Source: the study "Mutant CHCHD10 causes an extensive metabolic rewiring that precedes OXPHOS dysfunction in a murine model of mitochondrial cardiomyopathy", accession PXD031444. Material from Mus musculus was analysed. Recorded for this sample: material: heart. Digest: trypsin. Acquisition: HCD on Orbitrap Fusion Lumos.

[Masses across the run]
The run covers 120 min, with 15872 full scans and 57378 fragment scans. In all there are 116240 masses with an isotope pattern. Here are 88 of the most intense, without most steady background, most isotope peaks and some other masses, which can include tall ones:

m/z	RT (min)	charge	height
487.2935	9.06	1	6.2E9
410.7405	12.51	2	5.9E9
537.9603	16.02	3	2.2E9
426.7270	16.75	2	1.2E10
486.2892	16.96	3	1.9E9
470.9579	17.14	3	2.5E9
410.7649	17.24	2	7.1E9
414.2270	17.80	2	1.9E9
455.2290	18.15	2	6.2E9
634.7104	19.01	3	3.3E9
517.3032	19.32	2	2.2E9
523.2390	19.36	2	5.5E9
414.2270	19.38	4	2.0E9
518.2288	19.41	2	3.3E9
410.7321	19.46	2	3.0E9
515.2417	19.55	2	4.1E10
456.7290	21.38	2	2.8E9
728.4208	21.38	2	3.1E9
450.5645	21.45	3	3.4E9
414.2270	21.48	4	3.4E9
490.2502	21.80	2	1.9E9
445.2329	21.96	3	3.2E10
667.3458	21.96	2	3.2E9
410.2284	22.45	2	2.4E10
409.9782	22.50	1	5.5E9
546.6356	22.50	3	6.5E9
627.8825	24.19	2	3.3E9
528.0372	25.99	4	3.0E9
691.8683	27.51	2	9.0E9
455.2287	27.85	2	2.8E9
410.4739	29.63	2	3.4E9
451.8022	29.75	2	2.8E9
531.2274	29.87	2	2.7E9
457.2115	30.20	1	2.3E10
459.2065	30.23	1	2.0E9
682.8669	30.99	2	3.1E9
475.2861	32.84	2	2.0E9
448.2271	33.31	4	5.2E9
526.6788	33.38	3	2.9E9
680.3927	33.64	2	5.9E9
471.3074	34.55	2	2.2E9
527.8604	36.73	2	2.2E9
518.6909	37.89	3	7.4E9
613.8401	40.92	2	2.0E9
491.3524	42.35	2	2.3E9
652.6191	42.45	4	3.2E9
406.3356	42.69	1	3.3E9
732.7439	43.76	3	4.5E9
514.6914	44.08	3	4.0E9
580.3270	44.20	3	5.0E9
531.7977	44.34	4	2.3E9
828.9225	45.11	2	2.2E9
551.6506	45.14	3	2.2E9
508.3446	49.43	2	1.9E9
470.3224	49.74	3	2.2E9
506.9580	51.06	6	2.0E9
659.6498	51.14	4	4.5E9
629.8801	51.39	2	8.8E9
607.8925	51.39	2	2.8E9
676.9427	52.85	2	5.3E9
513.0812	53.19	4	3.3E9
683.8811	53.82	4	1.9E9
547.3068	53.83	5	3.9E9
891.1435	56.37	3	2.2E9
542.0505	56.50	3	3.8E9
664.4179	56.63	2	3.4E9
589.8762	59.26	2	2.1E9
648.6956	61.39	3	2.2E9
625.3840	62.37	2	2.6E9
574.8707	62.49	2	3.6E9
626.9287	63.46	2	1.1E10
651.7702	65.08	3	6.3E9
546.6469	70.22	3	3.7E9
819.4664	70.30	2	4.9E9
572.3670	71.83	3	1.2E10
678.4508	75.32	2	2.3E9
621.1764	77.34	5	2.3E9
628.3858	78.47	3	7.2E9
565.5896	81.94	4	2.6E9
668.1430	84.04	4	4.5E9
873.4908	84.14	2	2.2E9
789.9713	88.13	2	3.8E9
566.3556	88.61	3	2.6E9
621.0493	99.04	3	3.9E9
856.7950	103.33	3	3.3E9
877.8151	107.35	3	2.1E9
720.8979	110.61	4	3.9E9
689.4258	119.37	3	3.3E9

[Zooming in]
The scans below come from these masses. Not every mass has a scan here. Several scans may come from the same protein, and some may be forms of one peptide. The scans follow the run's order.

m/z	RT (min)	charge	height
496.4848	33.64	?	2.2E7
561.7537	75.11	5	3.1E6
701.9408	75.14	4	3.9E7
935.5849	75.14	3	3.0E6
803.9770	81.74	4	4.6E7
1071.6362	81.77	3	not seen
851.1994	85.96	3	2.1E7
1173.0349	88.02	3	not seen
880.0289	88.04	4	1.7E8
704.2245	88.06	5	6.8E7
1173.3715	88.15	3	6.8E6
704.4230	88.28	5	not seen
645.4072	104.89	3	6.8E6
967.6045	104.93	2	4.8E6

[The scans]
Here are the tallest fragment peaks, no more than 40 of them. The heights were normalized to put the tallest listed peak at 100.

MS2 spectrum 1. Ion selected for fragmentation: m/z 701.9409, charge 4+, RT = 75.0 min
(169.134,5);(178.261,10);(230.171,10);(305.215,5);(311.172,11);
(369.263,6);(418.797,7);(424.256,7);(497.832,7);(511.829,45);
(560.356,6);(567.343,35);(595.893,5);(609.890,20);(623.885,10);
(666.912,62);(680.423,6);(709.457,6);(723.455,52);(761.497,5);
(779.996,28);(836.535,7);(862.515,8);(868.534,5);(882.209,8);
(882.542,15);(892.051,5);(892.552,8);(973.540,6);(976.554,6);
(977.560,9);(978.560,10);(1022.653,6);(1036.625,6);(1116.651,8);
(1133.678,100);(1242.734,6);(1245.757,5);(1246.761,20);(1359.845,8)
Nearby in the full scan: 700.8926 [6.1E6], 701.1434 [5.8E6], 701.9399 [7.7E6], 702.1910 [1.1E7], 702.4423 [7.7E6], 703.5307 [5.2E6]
Proposed peptide: (tmtpro)-K(tmtpro)VGEPVNLLIPFQGK(tmtpro)PR, probability 0.99
Fragment assignments:
(169.134,5) "?";(178.261,10) "?";(230.171,10) "?";(305.215,5) "whole tag";(311.172,11) "int. PVN";
(369.263,6) "b1^2";(418.797,7) "b2^2";(424.256,7) "int. PVNL";(497.832,7) "?";(511.829,45) "b4^2";
(560.356,6) "b5^2";(567.343,35) "y7^2";(595.893,5) "?";(609.890,20) "b6^2";(623.885,10) "y8^2";
(666.912,62) "b7^2";(680.423,6) "y9^2";(709.457,6) "?";(723.455,52) "b8^2";(761.497,5) "y4";
(779.996,28) "b9^2";(836.535,7) "b10^2";(862.515,8) "int. PFQGK(tmtpro)";(868.534,5) "?";(882.209,8) "?";
(882.542,15) "?";(892.051,5) "y13^2";(892.552,8) "y13^2 13C";(973.540,6) "?";(976.554,6) "?";
(977.560,9) "?";(978.560,10) "?";(1022.653,6) "b4";(1036.625,6) "y6";(1116.651,8) "y7-NH3";
(1133.678,100) "y7";(1242.734,6) "?";(1245.757,5) "?";(1246.761,20) "y8";(1359.845,8) "y9"

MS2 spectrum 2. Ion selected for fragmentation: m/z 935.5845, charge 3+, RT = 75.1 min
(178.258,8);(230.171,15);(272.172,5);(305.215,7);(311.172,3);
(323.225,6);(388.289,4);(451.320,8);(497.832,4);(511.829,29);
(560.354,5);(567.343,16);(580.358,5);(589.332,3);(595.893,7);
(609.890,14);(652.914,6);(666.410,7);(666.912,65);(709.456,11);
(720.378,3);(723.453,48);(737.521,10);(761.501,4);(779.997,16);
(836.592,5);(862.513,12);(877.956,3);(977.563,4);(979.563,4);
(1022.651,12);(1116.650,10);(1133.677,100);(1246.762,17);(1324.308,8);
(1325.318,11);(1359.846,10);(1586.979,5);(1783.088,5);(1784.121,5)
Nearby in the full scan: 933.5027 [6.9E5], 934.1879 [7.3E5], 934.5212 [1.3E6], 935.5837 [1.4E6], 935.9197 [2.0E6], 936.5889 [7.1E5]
The same neutral mass as scan 1, at another charge and at about the same time. The peaks in common include that scan's b7^2, b8^2, b9^2, y4, y7, y7^2, y8 and y9.
Proposed peptide: (tmtpro)-K(tmtpro)VGEPVNLLIPFQGK(tmtpro)PR, probability 0.99
Fragment assignments:
(178.258,8) "?";(230.171,15) "?";(272.172,5) "y2";(305.215,7) "whole tag";(311.172,3) "int. PVN";
(323.225,6) "?";(388.289,4) "?";(451.320,8) "?";(497.832,4) "?";(511.829,29) "b4^2";
(560.354,5) "b5^2";(567.343,16) "y7^2";(580.358,5) "?";(589.332,3) "?";(595.893,7) "?";
(609.890,14) "b6^2";(652.914,6) "?";(666.410,7) "?";(666.912,65) "b7^2";(709.456,11) "?";
(720.378,3) "?";(723.453,48) "b8^2";(737.521,10) "b1";(761.501,4) "y4";(779.997,16) "b9^2";
(836.592,5) "b2";(862.513,12) "int. PFQGK(tmtpro)";(877.956,3) "?";(977.563,4) "?";(979.563,4) "?";
(1022.651,12) "b4";(1116.650,10) "y7-NH3";(1133.677,100) "y7";(1246.762,17) "y8";(1324.308,8) "?";
(1325.318,11) "?";(1359.846,10) "y9";(1586.979,5) "y11";(1783.088,5) "y13";(1784.121,5) "?"

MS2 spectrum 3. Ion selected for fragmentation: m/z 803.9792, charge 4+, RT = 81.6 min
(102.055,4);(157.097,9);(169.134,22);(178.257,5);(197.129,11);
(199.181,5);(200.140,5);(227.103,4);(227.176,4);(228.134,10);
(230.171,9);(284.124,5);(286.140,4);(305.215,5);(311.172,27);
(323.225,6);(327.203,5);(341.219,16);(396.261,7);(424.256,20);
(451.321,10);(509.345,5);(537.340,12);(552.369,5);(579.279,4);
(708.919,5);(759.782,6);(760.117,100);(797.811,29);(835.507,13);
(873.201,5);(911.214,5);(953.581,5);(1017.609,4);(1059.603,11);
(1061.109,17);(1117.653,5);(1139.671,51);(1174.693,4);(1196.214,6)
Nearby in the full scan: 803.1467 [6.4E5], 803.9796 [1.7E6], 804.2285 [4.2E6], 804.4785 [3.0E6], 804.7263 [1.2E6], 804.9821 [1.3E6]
Proposed peptide: VGEPVNLLIPFQGK(tmtpro)PRPQVTWTK(tmtpro), probability 0.99
Fragment assignments:
(102.055,4) "imm E";(157.097,9) "b2";(169.134,22) "int. PV-CO";(178.257,5) "?";(197.129,11) "int. PV";
(199.181,5) "int. LL-CO";(200.140,5) "int. NL-CO";(227.103,4) "int. EP";(227.176,4) "int. LL";(228.134,10) "int. NL";
(230.171,9) "?";(284.124,5) "int. GEP";(286.140,4) "b3";(305.215,5) "whole tag";(311.172,27) "int. PVN";
(323.225,6) "?";(327.203,5) "int. VNL";(341.219,16) "int. NLL";(396.261,7) "?";(424.256,20) "int. PVNL";
(451.321,10) "y1";(509.345,5) "?";(537.340,12) "int. PVNLL";(552.369,5) "y2";(579.279,4) "b6-NH3";
(708.919,5) "y9^2";(759.782,6) "?";(760.117,100) "y14^3";(797.811,29) "y15^3";(835.507,13) "y16^3";
(873.201,5) "y17^3";(911.214,5) "y18^3";(953.581,5) "y11^2";(1017.609,4) "y12^2";(1059.603,11) "?";
(1061.109,17) "?";(1117.653,5) "?";(1139.671,51) "y14^2";(1174.693,4) "?";(1196.214,6) "y15^2"

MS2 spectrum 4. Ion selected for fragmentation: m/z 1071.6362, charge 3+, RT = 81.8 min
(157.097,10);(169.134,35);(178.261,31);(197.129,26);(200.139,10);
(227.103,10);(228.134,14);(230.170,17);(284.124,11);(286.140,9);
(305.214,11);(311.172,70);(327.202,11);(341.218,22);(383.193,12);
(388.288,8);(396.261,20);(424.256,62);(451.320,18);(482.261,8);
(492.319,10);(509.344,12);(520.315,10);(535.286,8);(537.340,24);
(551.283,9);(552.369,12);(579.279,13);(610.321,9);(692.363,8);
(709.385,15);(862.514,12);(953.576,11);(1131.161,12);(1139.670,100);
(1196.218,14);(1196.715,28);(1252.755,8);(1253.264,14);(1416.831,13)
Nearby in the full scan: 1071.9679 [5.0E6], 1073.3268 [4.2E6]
Same neutral mass as scan 3, at another charge and at about the same time. Recurring here: that scan's b2, b3, y1, y2, y11^2, y14^2 and y15^2.
Proposed peptide: VGEPVNLLIPFQGK(tmtpro)PRPQVTWTK(tmtpro), probability 0.99
Fragment assignments:
(157.097,10) "b2";(169.134,35) "?";(178.261,31) "?";(197.129,26) "?";(200.139,10) "?";
(227.103,10) "?";(228.134,14) "?";(230.170,17) "?";(284.124,11) "int. GEP";(286.140,9) "b3";
(305.214,11) "whole tag";(311.172,70) "int. PVN";(327.202,11) "int. VNL";(341.218,22) "int. NLL";(383.193,12) "b4";
(388.288,8) "?";(396.261,20) "?";(424.256,62) "int. PVNL";(451.320,18) "y1";(482.261,8) "b5";
(492.319,10) "?";(509.344,12) "?";(520.315,10) "?";(535.286,8) "?";(537.340,24) "int. PVNLL";
(551.283,9) "?";(552.369,12) "y2";(579.279,13) "b6-NH3";(610.321,9) "?";(692.363,8) "b7-NH3";
(709.385,15) "b7";(862.514,12) "int. PFQGK(tmtpro)";(953.576,11) "y11^2";(1131.161,12) "y14-NH3^2";(1139.670,100) "y14^2";
(1196.218,14) "y15^2";(1196.715,28) "y15^2 13C";(1252.755,8) "y16^2";(1253.264,14) "y16^2 13C";(1416.831,13) "y9"

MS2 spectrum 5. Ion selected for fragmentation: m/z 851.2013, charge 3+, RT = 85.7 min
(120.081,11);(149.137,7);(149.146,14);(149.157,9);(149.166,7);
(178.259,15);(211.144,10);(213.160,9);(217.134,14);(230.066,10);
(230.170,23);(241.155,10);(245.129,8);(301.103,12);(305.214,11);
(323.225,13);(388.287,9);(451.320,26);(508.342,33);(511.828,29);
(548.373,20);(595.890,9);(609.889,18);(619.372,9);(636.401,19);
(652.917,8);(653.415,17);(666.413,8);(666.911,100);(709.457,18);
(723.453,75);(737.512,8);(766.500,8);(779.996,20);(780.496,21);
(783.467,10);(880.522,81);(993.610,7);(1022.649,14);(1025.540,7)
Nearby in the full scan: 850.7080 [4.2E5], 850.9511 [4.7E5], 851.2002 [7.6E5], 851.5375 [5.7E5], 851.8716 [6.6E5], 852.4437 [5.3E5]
Relative to scan 2, the neutral mass is about 253.15 Da lighter. The peaks in common include scan 2's b1, b4, b4^2, b6^2, b7^2, b8^2 and b9^2. Moved by the same mass: scan 2's y4 to 508.34 (y2 here), y7 to 880.52 (y5 here), y8 to 993.61 (y6 here).
Proposed peptide: (tmtpro)-K(tmtpro)VGEPVNLLIPFQGK(tmtpro), probability 0.99
Fragment assignments:
(120.081,11) "imm F";(149.137,7) "?";(149.146,14) "?";(149.157,9) "?";(149.166,7) "?";
(178.259,15) "?";(211.144,10) "int. IP";(213.160,9) "?";(217.134,14) "int. PF-CO";(230.066,10) "?";
(230.170,23) "?";(241.155,10) "?";(245.129,8) "int. PF";(301.103,12) "?";(305.214,11) "whole tag";
(323.225,13) "?";(388.287,9) "?";(451.320,26) "y1";(508.342,33) "y2";(511.828,29) "b4^2";
(548.373,20) "?";(595.890,9) "?";(609.889,18) "b6^2";(619.372,9) "y3-NH3";(636.401,19) "y3";
(652.917,8) "?";(653.415,17) "?";(666.413,8) "?";(666.911,100) "b7^2";(709.457,18) "?";
(723.453,75) "b8^2";(737.512,8) "b1";(766.500,8) "?";(779.996,20) "b9^2";(780.496,21) "b9^2 13C";
(783.467,10) "y4";(880.522,81) "y5";(993.610,7) "y6";(1022.649,14) "b4";(1025.540,7) "?"

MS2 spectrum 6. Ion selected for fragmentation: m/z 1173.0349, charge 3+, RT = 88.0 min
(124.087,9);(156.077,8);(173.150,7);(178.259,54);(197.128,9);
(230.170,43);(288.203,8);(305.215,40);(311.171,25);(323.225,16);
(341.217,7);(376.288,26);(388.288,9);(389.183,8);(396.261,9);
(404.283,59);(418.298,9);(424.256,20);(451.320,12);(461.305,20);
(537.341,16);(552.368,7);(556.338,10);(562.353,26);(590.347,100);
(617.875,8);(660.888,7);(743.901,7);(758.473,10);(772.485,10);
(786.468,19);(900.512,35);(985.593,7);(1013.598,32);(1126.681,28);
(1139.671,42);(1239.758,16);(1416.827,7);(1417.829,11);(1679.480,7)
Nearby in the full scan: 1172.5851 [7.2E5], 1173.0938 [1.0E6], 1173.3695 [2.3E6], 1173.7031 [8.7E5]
Relative to scan 3, this peptide measures about 304.20 Da heavier. Recurring here: that scan's y1, y2 and y14^2. Shifted by that mass: scan 3's b3 to 590.35.
Proposed peptide: (tmtpro)-VGEPVNLLIPFQGK(tmtpro)PRPQVTWTK(tmtpro), probability 0.99
Fragment assignments:
(124.087,9) "?";(156.077,8) "?";(173.150,7) "?";(178.259,54) "?";(197.128,9) "int. PV";
(230.170,43) "?";(288.203,8) "?";(305.215,40) "whole tag";(311.171,25) "int. PVN";(323.225,16) "?";
(341.217,7) "int. NLL";(376.288,26) "a1";(388.288,9) "?";(389.183,8) "int. TWT";(396.261,9) "?";
(404.283,59) "b1";(418.298,9) "?";(424.256,20) "int. PVNL";(451.320,12) "y1";(461.305,20) "b2";
(537.341,16) "int. PVNLL";(552.368,7) "y2";(556.338,10) "?";(562.353,26) "a3";(590.347,100) "b3";
(617.875,8) "?";(660.888,7) "?";(743.901,7) "?";(758.473,10) "a5";(772.485,10) "?";
(786.468,19) "b5";(900.512,35) "b6";(985.593,7) "?";(1013.598,32) "b7";(1126.681,28) "b8";
(1139.671,42) "y14^2";(1239.758,16) "b9";(1416.827,7) "y9";(1417.829,11) "y9 13C";(1679.480,7) "?"

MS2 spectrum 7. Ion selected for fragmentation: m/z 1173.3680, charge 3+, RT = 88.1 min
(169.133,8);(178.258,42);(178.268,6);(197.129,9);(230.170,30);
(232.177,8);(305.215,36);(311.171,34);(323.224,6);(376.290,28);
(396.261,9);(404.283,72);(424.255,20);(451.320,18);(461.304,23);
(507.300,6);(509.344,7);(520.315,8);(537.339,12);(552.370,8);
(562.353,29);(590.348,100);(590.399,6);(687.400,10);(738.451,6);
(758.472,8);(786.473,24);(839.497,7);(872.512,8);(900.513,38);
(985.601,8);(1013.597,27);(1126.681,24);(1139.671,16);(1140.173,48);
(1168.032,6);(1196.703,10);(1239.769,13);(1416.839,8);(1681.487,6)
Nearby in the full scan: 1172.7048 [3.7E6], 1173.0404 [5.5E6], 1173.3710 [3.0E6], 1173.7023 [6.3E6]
Proposed peptide: (tmtpro)-VGEPVNLLIPFQGK(tmtpro)PRPQVTWTK(tmtpro) isolated at M+1, probability 0.65; alternatively (tmtpro)-VGEPVNLLIPFQ(deam)GK(tmtpro)PRPQVTWTK(tmtpro), probability 0.15; alternatively other, probability 0.20
The extra dalton could be deamidation or an isotope peak.
Fragment assignments (first sequence):
(169.133,8) "int. PV-CO";(178.258,42) "?";(178.268,6) "?";(197.129,9) "int. PV";(230.170,30) "?";
(232.177,8) "?";(305.215,36) "whole tag";(311.171,34) "int. PVN";(323.224,6) "?";(376.290,28) "a1";
(396.261,9) "?";(404.283,72) "b1";(424.255,20) "int. PVNL";(451.320,18) "y1";(461.304,23) "b2";
(507.300,6) "?";(509.344,7) "?";(520.315,8) "?";(537.339,12) "int. PVNLL";(552.370,8) "y2";
(562.353,29) "a3";(590.348,100) "b3";(590.399,6) "?";(687.400,10) "b4";(738.451,6) "y3";
(758.472,8) "a5";(786.473,24) "b5";(839.497,7) "y4";(872.512,8) "a6";(900.513,38) "b6";
(985.601,8) "a7";(1013.597,27) "b7";(1126.681,24) "b8";(1139.671,16) "y14^2";(1140.173,48) "y14^2 13C";
(1168.032,6) "?";(1196.703,10) "?";(1239.769,13) "b9";(1416.839,8) "y9";(1681.487,6) "?"

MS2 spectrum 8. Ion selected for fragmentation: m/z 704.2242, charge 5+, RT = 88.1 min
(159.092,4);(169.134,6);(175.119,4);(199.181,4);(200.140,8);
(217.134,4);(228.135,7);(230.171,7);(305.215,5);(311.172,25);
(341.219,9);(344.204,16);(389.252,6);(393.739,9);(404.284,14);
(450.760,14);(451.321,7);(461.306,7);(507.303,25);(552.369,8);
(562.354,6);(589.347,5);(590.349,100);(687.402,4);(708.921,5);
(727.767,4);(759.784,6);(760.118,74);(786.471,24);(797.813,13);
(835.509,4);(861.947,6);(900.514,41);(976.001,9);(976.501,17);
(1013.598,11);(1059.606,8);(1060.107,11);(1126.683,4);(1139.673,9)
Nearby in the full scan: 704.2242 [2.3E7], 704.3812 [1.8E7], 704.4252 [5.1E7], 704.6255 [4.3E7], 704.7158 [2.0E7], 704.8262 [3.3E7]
The same neutral mass as scan 6, at another charge and at about the same time. Shared peaks include scan 6's b3, b5, b6, b7, b8, y1, y2 and y14^2.
Proposed peptide: (tmtpro)-VGEPVNLLIPFQGK(tmtpro)PRPQVTWTK(tmtpro), probability 0.99
Fragment assignments:
(159.092,4) "imm W";(169.134,6) "?";(175.119,4) "?";(199.181,4) "?";(200.140,8) "int. NL-CO";
(217.134,4) "?";(228.135,7) "int. NL";(230.171,7) "?";(305.215,5) "whole tag";(311.172,25) "int. PVN";
(341.219,9) "int. NLL";(344.204,16) "?";(389.252,6) "?";(393.739,9) "?";(404.284,14) "b1";
(450.760,14) "?";(451.321,7) "y1";(461.306,7) "b2";(507.303,25) "?";(552.369,8) "y2";
(562.354,6) "a3";(589.347,5) "?";(590.349,100) "b3";(687.402,4) "b4";(708.921,5) "y9^2";
(727.767,4) "y13^3";(759.784,6) "?";(760.118,74) "y14^3";(786.471,24) "b5";(797.813,13) "y15^3";
(835.509,4) "y16^3";(861.947,6) "?";(900.514,41) "b6";(976.001,9) "?";(976.501,17) "?";
(1013.598,11) "b7";(1059.606,8) "?";(1060.107,11) "?";(1126.683,4) "b8";(1139.673,9) "y14^2"

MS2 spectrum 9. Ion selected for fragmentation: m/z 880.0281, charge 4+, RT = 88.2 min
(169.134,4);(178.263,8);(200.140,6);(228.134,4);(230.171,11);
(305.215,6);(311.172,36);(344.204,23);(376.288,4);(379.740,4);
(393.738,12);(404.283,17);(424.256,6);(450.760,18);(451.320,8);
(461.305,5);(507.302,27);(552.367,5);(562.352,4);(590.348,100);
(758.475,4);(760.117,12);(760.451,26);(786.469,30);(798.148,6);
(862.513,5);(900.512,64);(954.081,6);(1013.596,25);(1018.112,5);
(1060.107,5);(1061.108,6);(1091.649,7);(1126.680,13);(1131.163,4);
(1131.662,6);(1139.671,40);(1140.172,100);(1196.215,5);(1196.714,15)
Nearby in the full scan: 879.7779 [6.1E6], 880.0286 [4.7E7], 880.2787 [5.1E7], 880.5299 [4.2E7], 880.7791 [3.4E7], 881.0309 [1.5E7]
The same neutral mass as scan 6, in a different charge state and at about the same time. The peaks in common include that scan's b3, b5, b6, b7, b8, y1, y2 and y14^2.
Proposed peptide: (tmtpro)-VGEPVNLLIPFQGK(tmtpro)PRPQVTWTK(tmtpro), probability 0.90
Fragment assignments:
(169.134,4) "?";(178.263,8) "?";(200.140,6) "int. NL-CO";(228.134,4) "int. NL";(230.171,11) "?";
(305.215,6) "whole tag";(311.172,36) "int. PVN";(344.204,23) "?";(376.288,4) "a1";(379.740,4) "?";
(393.738,12) "?";(404.283,17) "b1";(424.256,6) "int. PVNL";(450.760,18) "?";(451.320,8) "y1";
(461.305,5) "b2";(507.302,27) "?";(552.367,5) "y2";(562.352,4) "a3";(590.348,100) "b3";
(758.475,4) "a5";(760.117,12) "y14^3";(760.451,26) "y14^3 13C";(786.469,30) "b5";(798.148,6) "?";
(862.513,5) "int. PFQGK(tmtpro)";(900.512,64) "b6";(954.081,6) "?";(1013.596,25) "b7";(1018.112,5) "?";
(1060.107,5) "?";(1061.108,6) "?";(1091.649,7) "?";(1126.680,13) "b8";(1131.163,4) "y14-NH3^2";
(1131.662,6) "y14-NH3^2 13C";(1139.671,40) "y14^2";(1140.172,100) "y14^2 13C";(1196.215,5) "y15^2";(1196.714,15) "?"

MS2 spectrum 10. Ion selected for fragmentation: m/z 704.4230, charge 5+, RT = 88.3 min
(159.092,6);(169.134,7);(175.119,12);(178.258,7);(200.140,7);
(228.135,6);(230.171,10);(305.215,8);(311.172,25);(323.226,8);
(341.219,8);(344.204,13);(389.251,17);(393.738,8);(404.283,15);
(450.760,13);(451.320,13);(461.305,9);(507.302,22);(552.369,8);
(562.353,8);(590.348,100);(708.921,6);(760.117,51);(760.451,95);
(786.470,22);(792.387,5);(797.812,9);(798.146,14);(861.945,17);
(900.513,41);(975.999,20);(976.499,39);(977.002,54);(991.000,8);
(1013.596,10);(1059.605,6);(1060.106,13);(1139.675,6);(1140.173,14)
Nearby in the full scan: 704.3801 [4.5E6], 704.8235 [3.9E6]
Proposed peptide: (tmtpro)-VGEPVNLLIPFQGK(tmtpro)PRPQVTWTK(tmtpro) isolated at M+1, probability 0.70; alternatively (tmtpro)-VGEPVNLLIPFQ(deam)GK(tmtpro)PRPQVTWTK(tmtpro), probability 0.15; alternatively other, probability 0.15
The extra dalton could be deamidation or an isotope peak.
Fragment assignments (first sequence):
(159.092,6) "imm W";(169.134,7) "?";(175.119,12) "?";(178.258,7) "?";(200.140,7) "?";
(228.135,6) "?";(230.171,10) "?";(305.215,8) "whole tag";(311.172,25) "int. PVN";(323.226,8) "?";
(341.219,8) "int. NLL";(344.204,13) "?";(389.251,17) "?";(393.738,8) "?";(404.283,15) "b1";
(450.760,13) "?";(451.320,13) "y1";(461.305,9) "b2";(507.302,22) "?";(552.369,8) "y2";
(562.353,8) "a3";(590.348,100) "b3";(708.921,6) "y9^2";(760.117,51) "y14^3";(760.451,95) "y14^3 13C";
(786.470,22) "b5";(792.387,5) "?";(797.812,9) "y15^3";(798.146,14) "y15^3 13C";(861.945,17) "?";
(900.513,41) "b6";(975.999,20) "?";(976.499,39) "?";(977.002,54) "?";(991.000,8) "?";
(1013.596,10) "b7";(1059.605,6) "?";(1060.106,13) "?";(1139.675,6) "y14^2";(1140.173,14) "y14^2 13C"

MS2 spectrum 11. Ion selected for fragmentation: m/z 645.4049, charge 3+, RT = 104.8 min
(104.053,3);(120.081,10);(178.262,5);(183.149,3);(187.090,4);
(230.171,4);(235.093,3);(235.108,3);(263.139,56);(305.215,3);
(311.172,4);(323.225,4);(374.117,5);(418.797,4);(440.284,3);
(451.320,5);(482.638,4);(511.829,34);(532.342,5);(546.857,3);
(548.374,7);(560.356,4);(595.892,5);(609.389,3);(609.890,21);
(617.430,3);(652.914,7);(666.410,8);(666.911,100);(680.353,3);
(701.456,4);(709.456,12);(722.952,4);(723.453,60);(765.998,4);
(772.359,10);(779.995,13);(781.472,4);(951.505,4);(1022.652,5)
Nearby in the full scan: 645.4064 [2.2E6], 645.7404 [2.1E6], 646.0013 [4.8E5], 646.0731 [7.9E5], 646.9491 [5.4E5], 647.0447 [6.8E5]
Compared with scan 5, the neutral mass is about 617.39 Da lighter. Shared peaks include that scan's b4, b4^2, b6^2, b7^2, b8^2 and b9^2. Shifted by that mass: that scan's y5 to 263.14 (y2 here).
Proposed peptide: (tmtpro)-K(tmtpro)VGEPVNLLIPF, probability 0.99
Fragment assignments:
(104.053,3) "?";(120.081,10) "imm F";(178.262,5) "?";(183.149,3) "?";(187.090,4) "?";
(230.171,4) "?";(235.093,3) "?";(235.108,3) "?";(263.139,56) "y2";(305.215,3) "whole tag";
(311.172,4) "int. PVN";(323.225,4) "?";(374.117,5) "?";(418.797,4) "b2^2";(440.284,3) "int. VNLL";
(451.320,5) "?";(482.638,4) "?";(511.829,34) "b4^2";(532.342,5) "?";(546.857,3) "?";
(548.374,7) "?";(560.356,4) "b5^2";(595.892,5) "?";(609.389,3) "?";(609.890,21) "b6^2";
(617.430,3) "?";(652.914,7) "?";(666.410,8) "?";(666.911,100) "b7^2";(680.353,3) "?";
(701.456,4) "?";(709.456,12) "?";(722.952,4) "?";(723.453,60) "b8^2";(765.998,4) "?";
(772.359,10) "?";(779.995,13) "b9^2";(781.472,4) "?";(951.505,4) "?";(1022.652,5) "b4"

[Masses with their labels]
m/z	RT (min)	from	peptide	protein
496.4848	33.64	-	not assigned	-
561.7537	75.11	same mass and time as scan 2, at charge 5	(tmtpro)-K(tmtpro)VGEPVNLLIPFQGK(tmtpro)PR	Mybpc3
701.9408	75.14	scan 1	(tmtpro)-K(tmtpro)VGEPVNLLIPFQGK(tmtpro)PR	Mybpc3
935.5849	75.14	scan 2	(tmtpro)-K(tmtpro)VGEPVNLLIPFQGK(tmtpro)PR	Mybpc3
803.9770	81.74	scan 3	VGEPVNLLIPFQGK(tmtpro)PRPQVTWTK(tmtpro)	Mybpc3
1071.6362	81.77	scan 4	VGEPVNLLIPFQGK(tmtpro)PRPQVTWTK(tmtpro)	Mybpc3
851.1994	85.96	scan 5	(tmtpro)-K(tmtpro)VGEPVNLLIPFQGK(tmtpro)	Mybpc3
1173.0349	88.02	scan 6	(tmtpro)-VGEPVNLLIPFQGK(tmtpro)PRPQVTWTK(tmtpro)	Mybpc3
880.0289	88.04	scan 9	(tmtpro)-VGEPVNLLIPFQGK(tmtpro)PRPQVTWTK(tmtpro)	Mybpc3
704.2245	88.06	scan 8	(tmtpro)-VGEPVNLLIPFQGK(tmtpro)PRPQVTWTK(tmtpro)	Mybpc3
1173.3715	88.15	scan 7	(tmtpro)-VGEPVNLLIPFQGK(tmtpro)PRPQVTWTK(tmtpro) isolated at M+1 (uncertain)	Mybpc3
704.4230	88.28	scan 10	(tmtpro)-VGEPVNLLIPFQGK(tmtpro)PRPQVTWTK(tmtpro) isolated at M+1 (uncertain)	Mybpc3
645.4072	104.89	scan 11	(tmtpro)-K(tmtpro)VGEPVNLLIPF	Mybpc3
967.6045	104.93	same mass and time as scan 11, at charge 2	(tmtpro)-K(tmtpro)VGEPVNLLIPF	Mybpc3

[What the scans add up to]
- Scans 1, 2, 3, 4, 5, 6, 7, 8, 9, 10 and 11: 4 peptides of Myosin-binding protein C, cardiac-type (Mybpc3, O70468). These scans cover residues 982-1005 of its 1270 residues.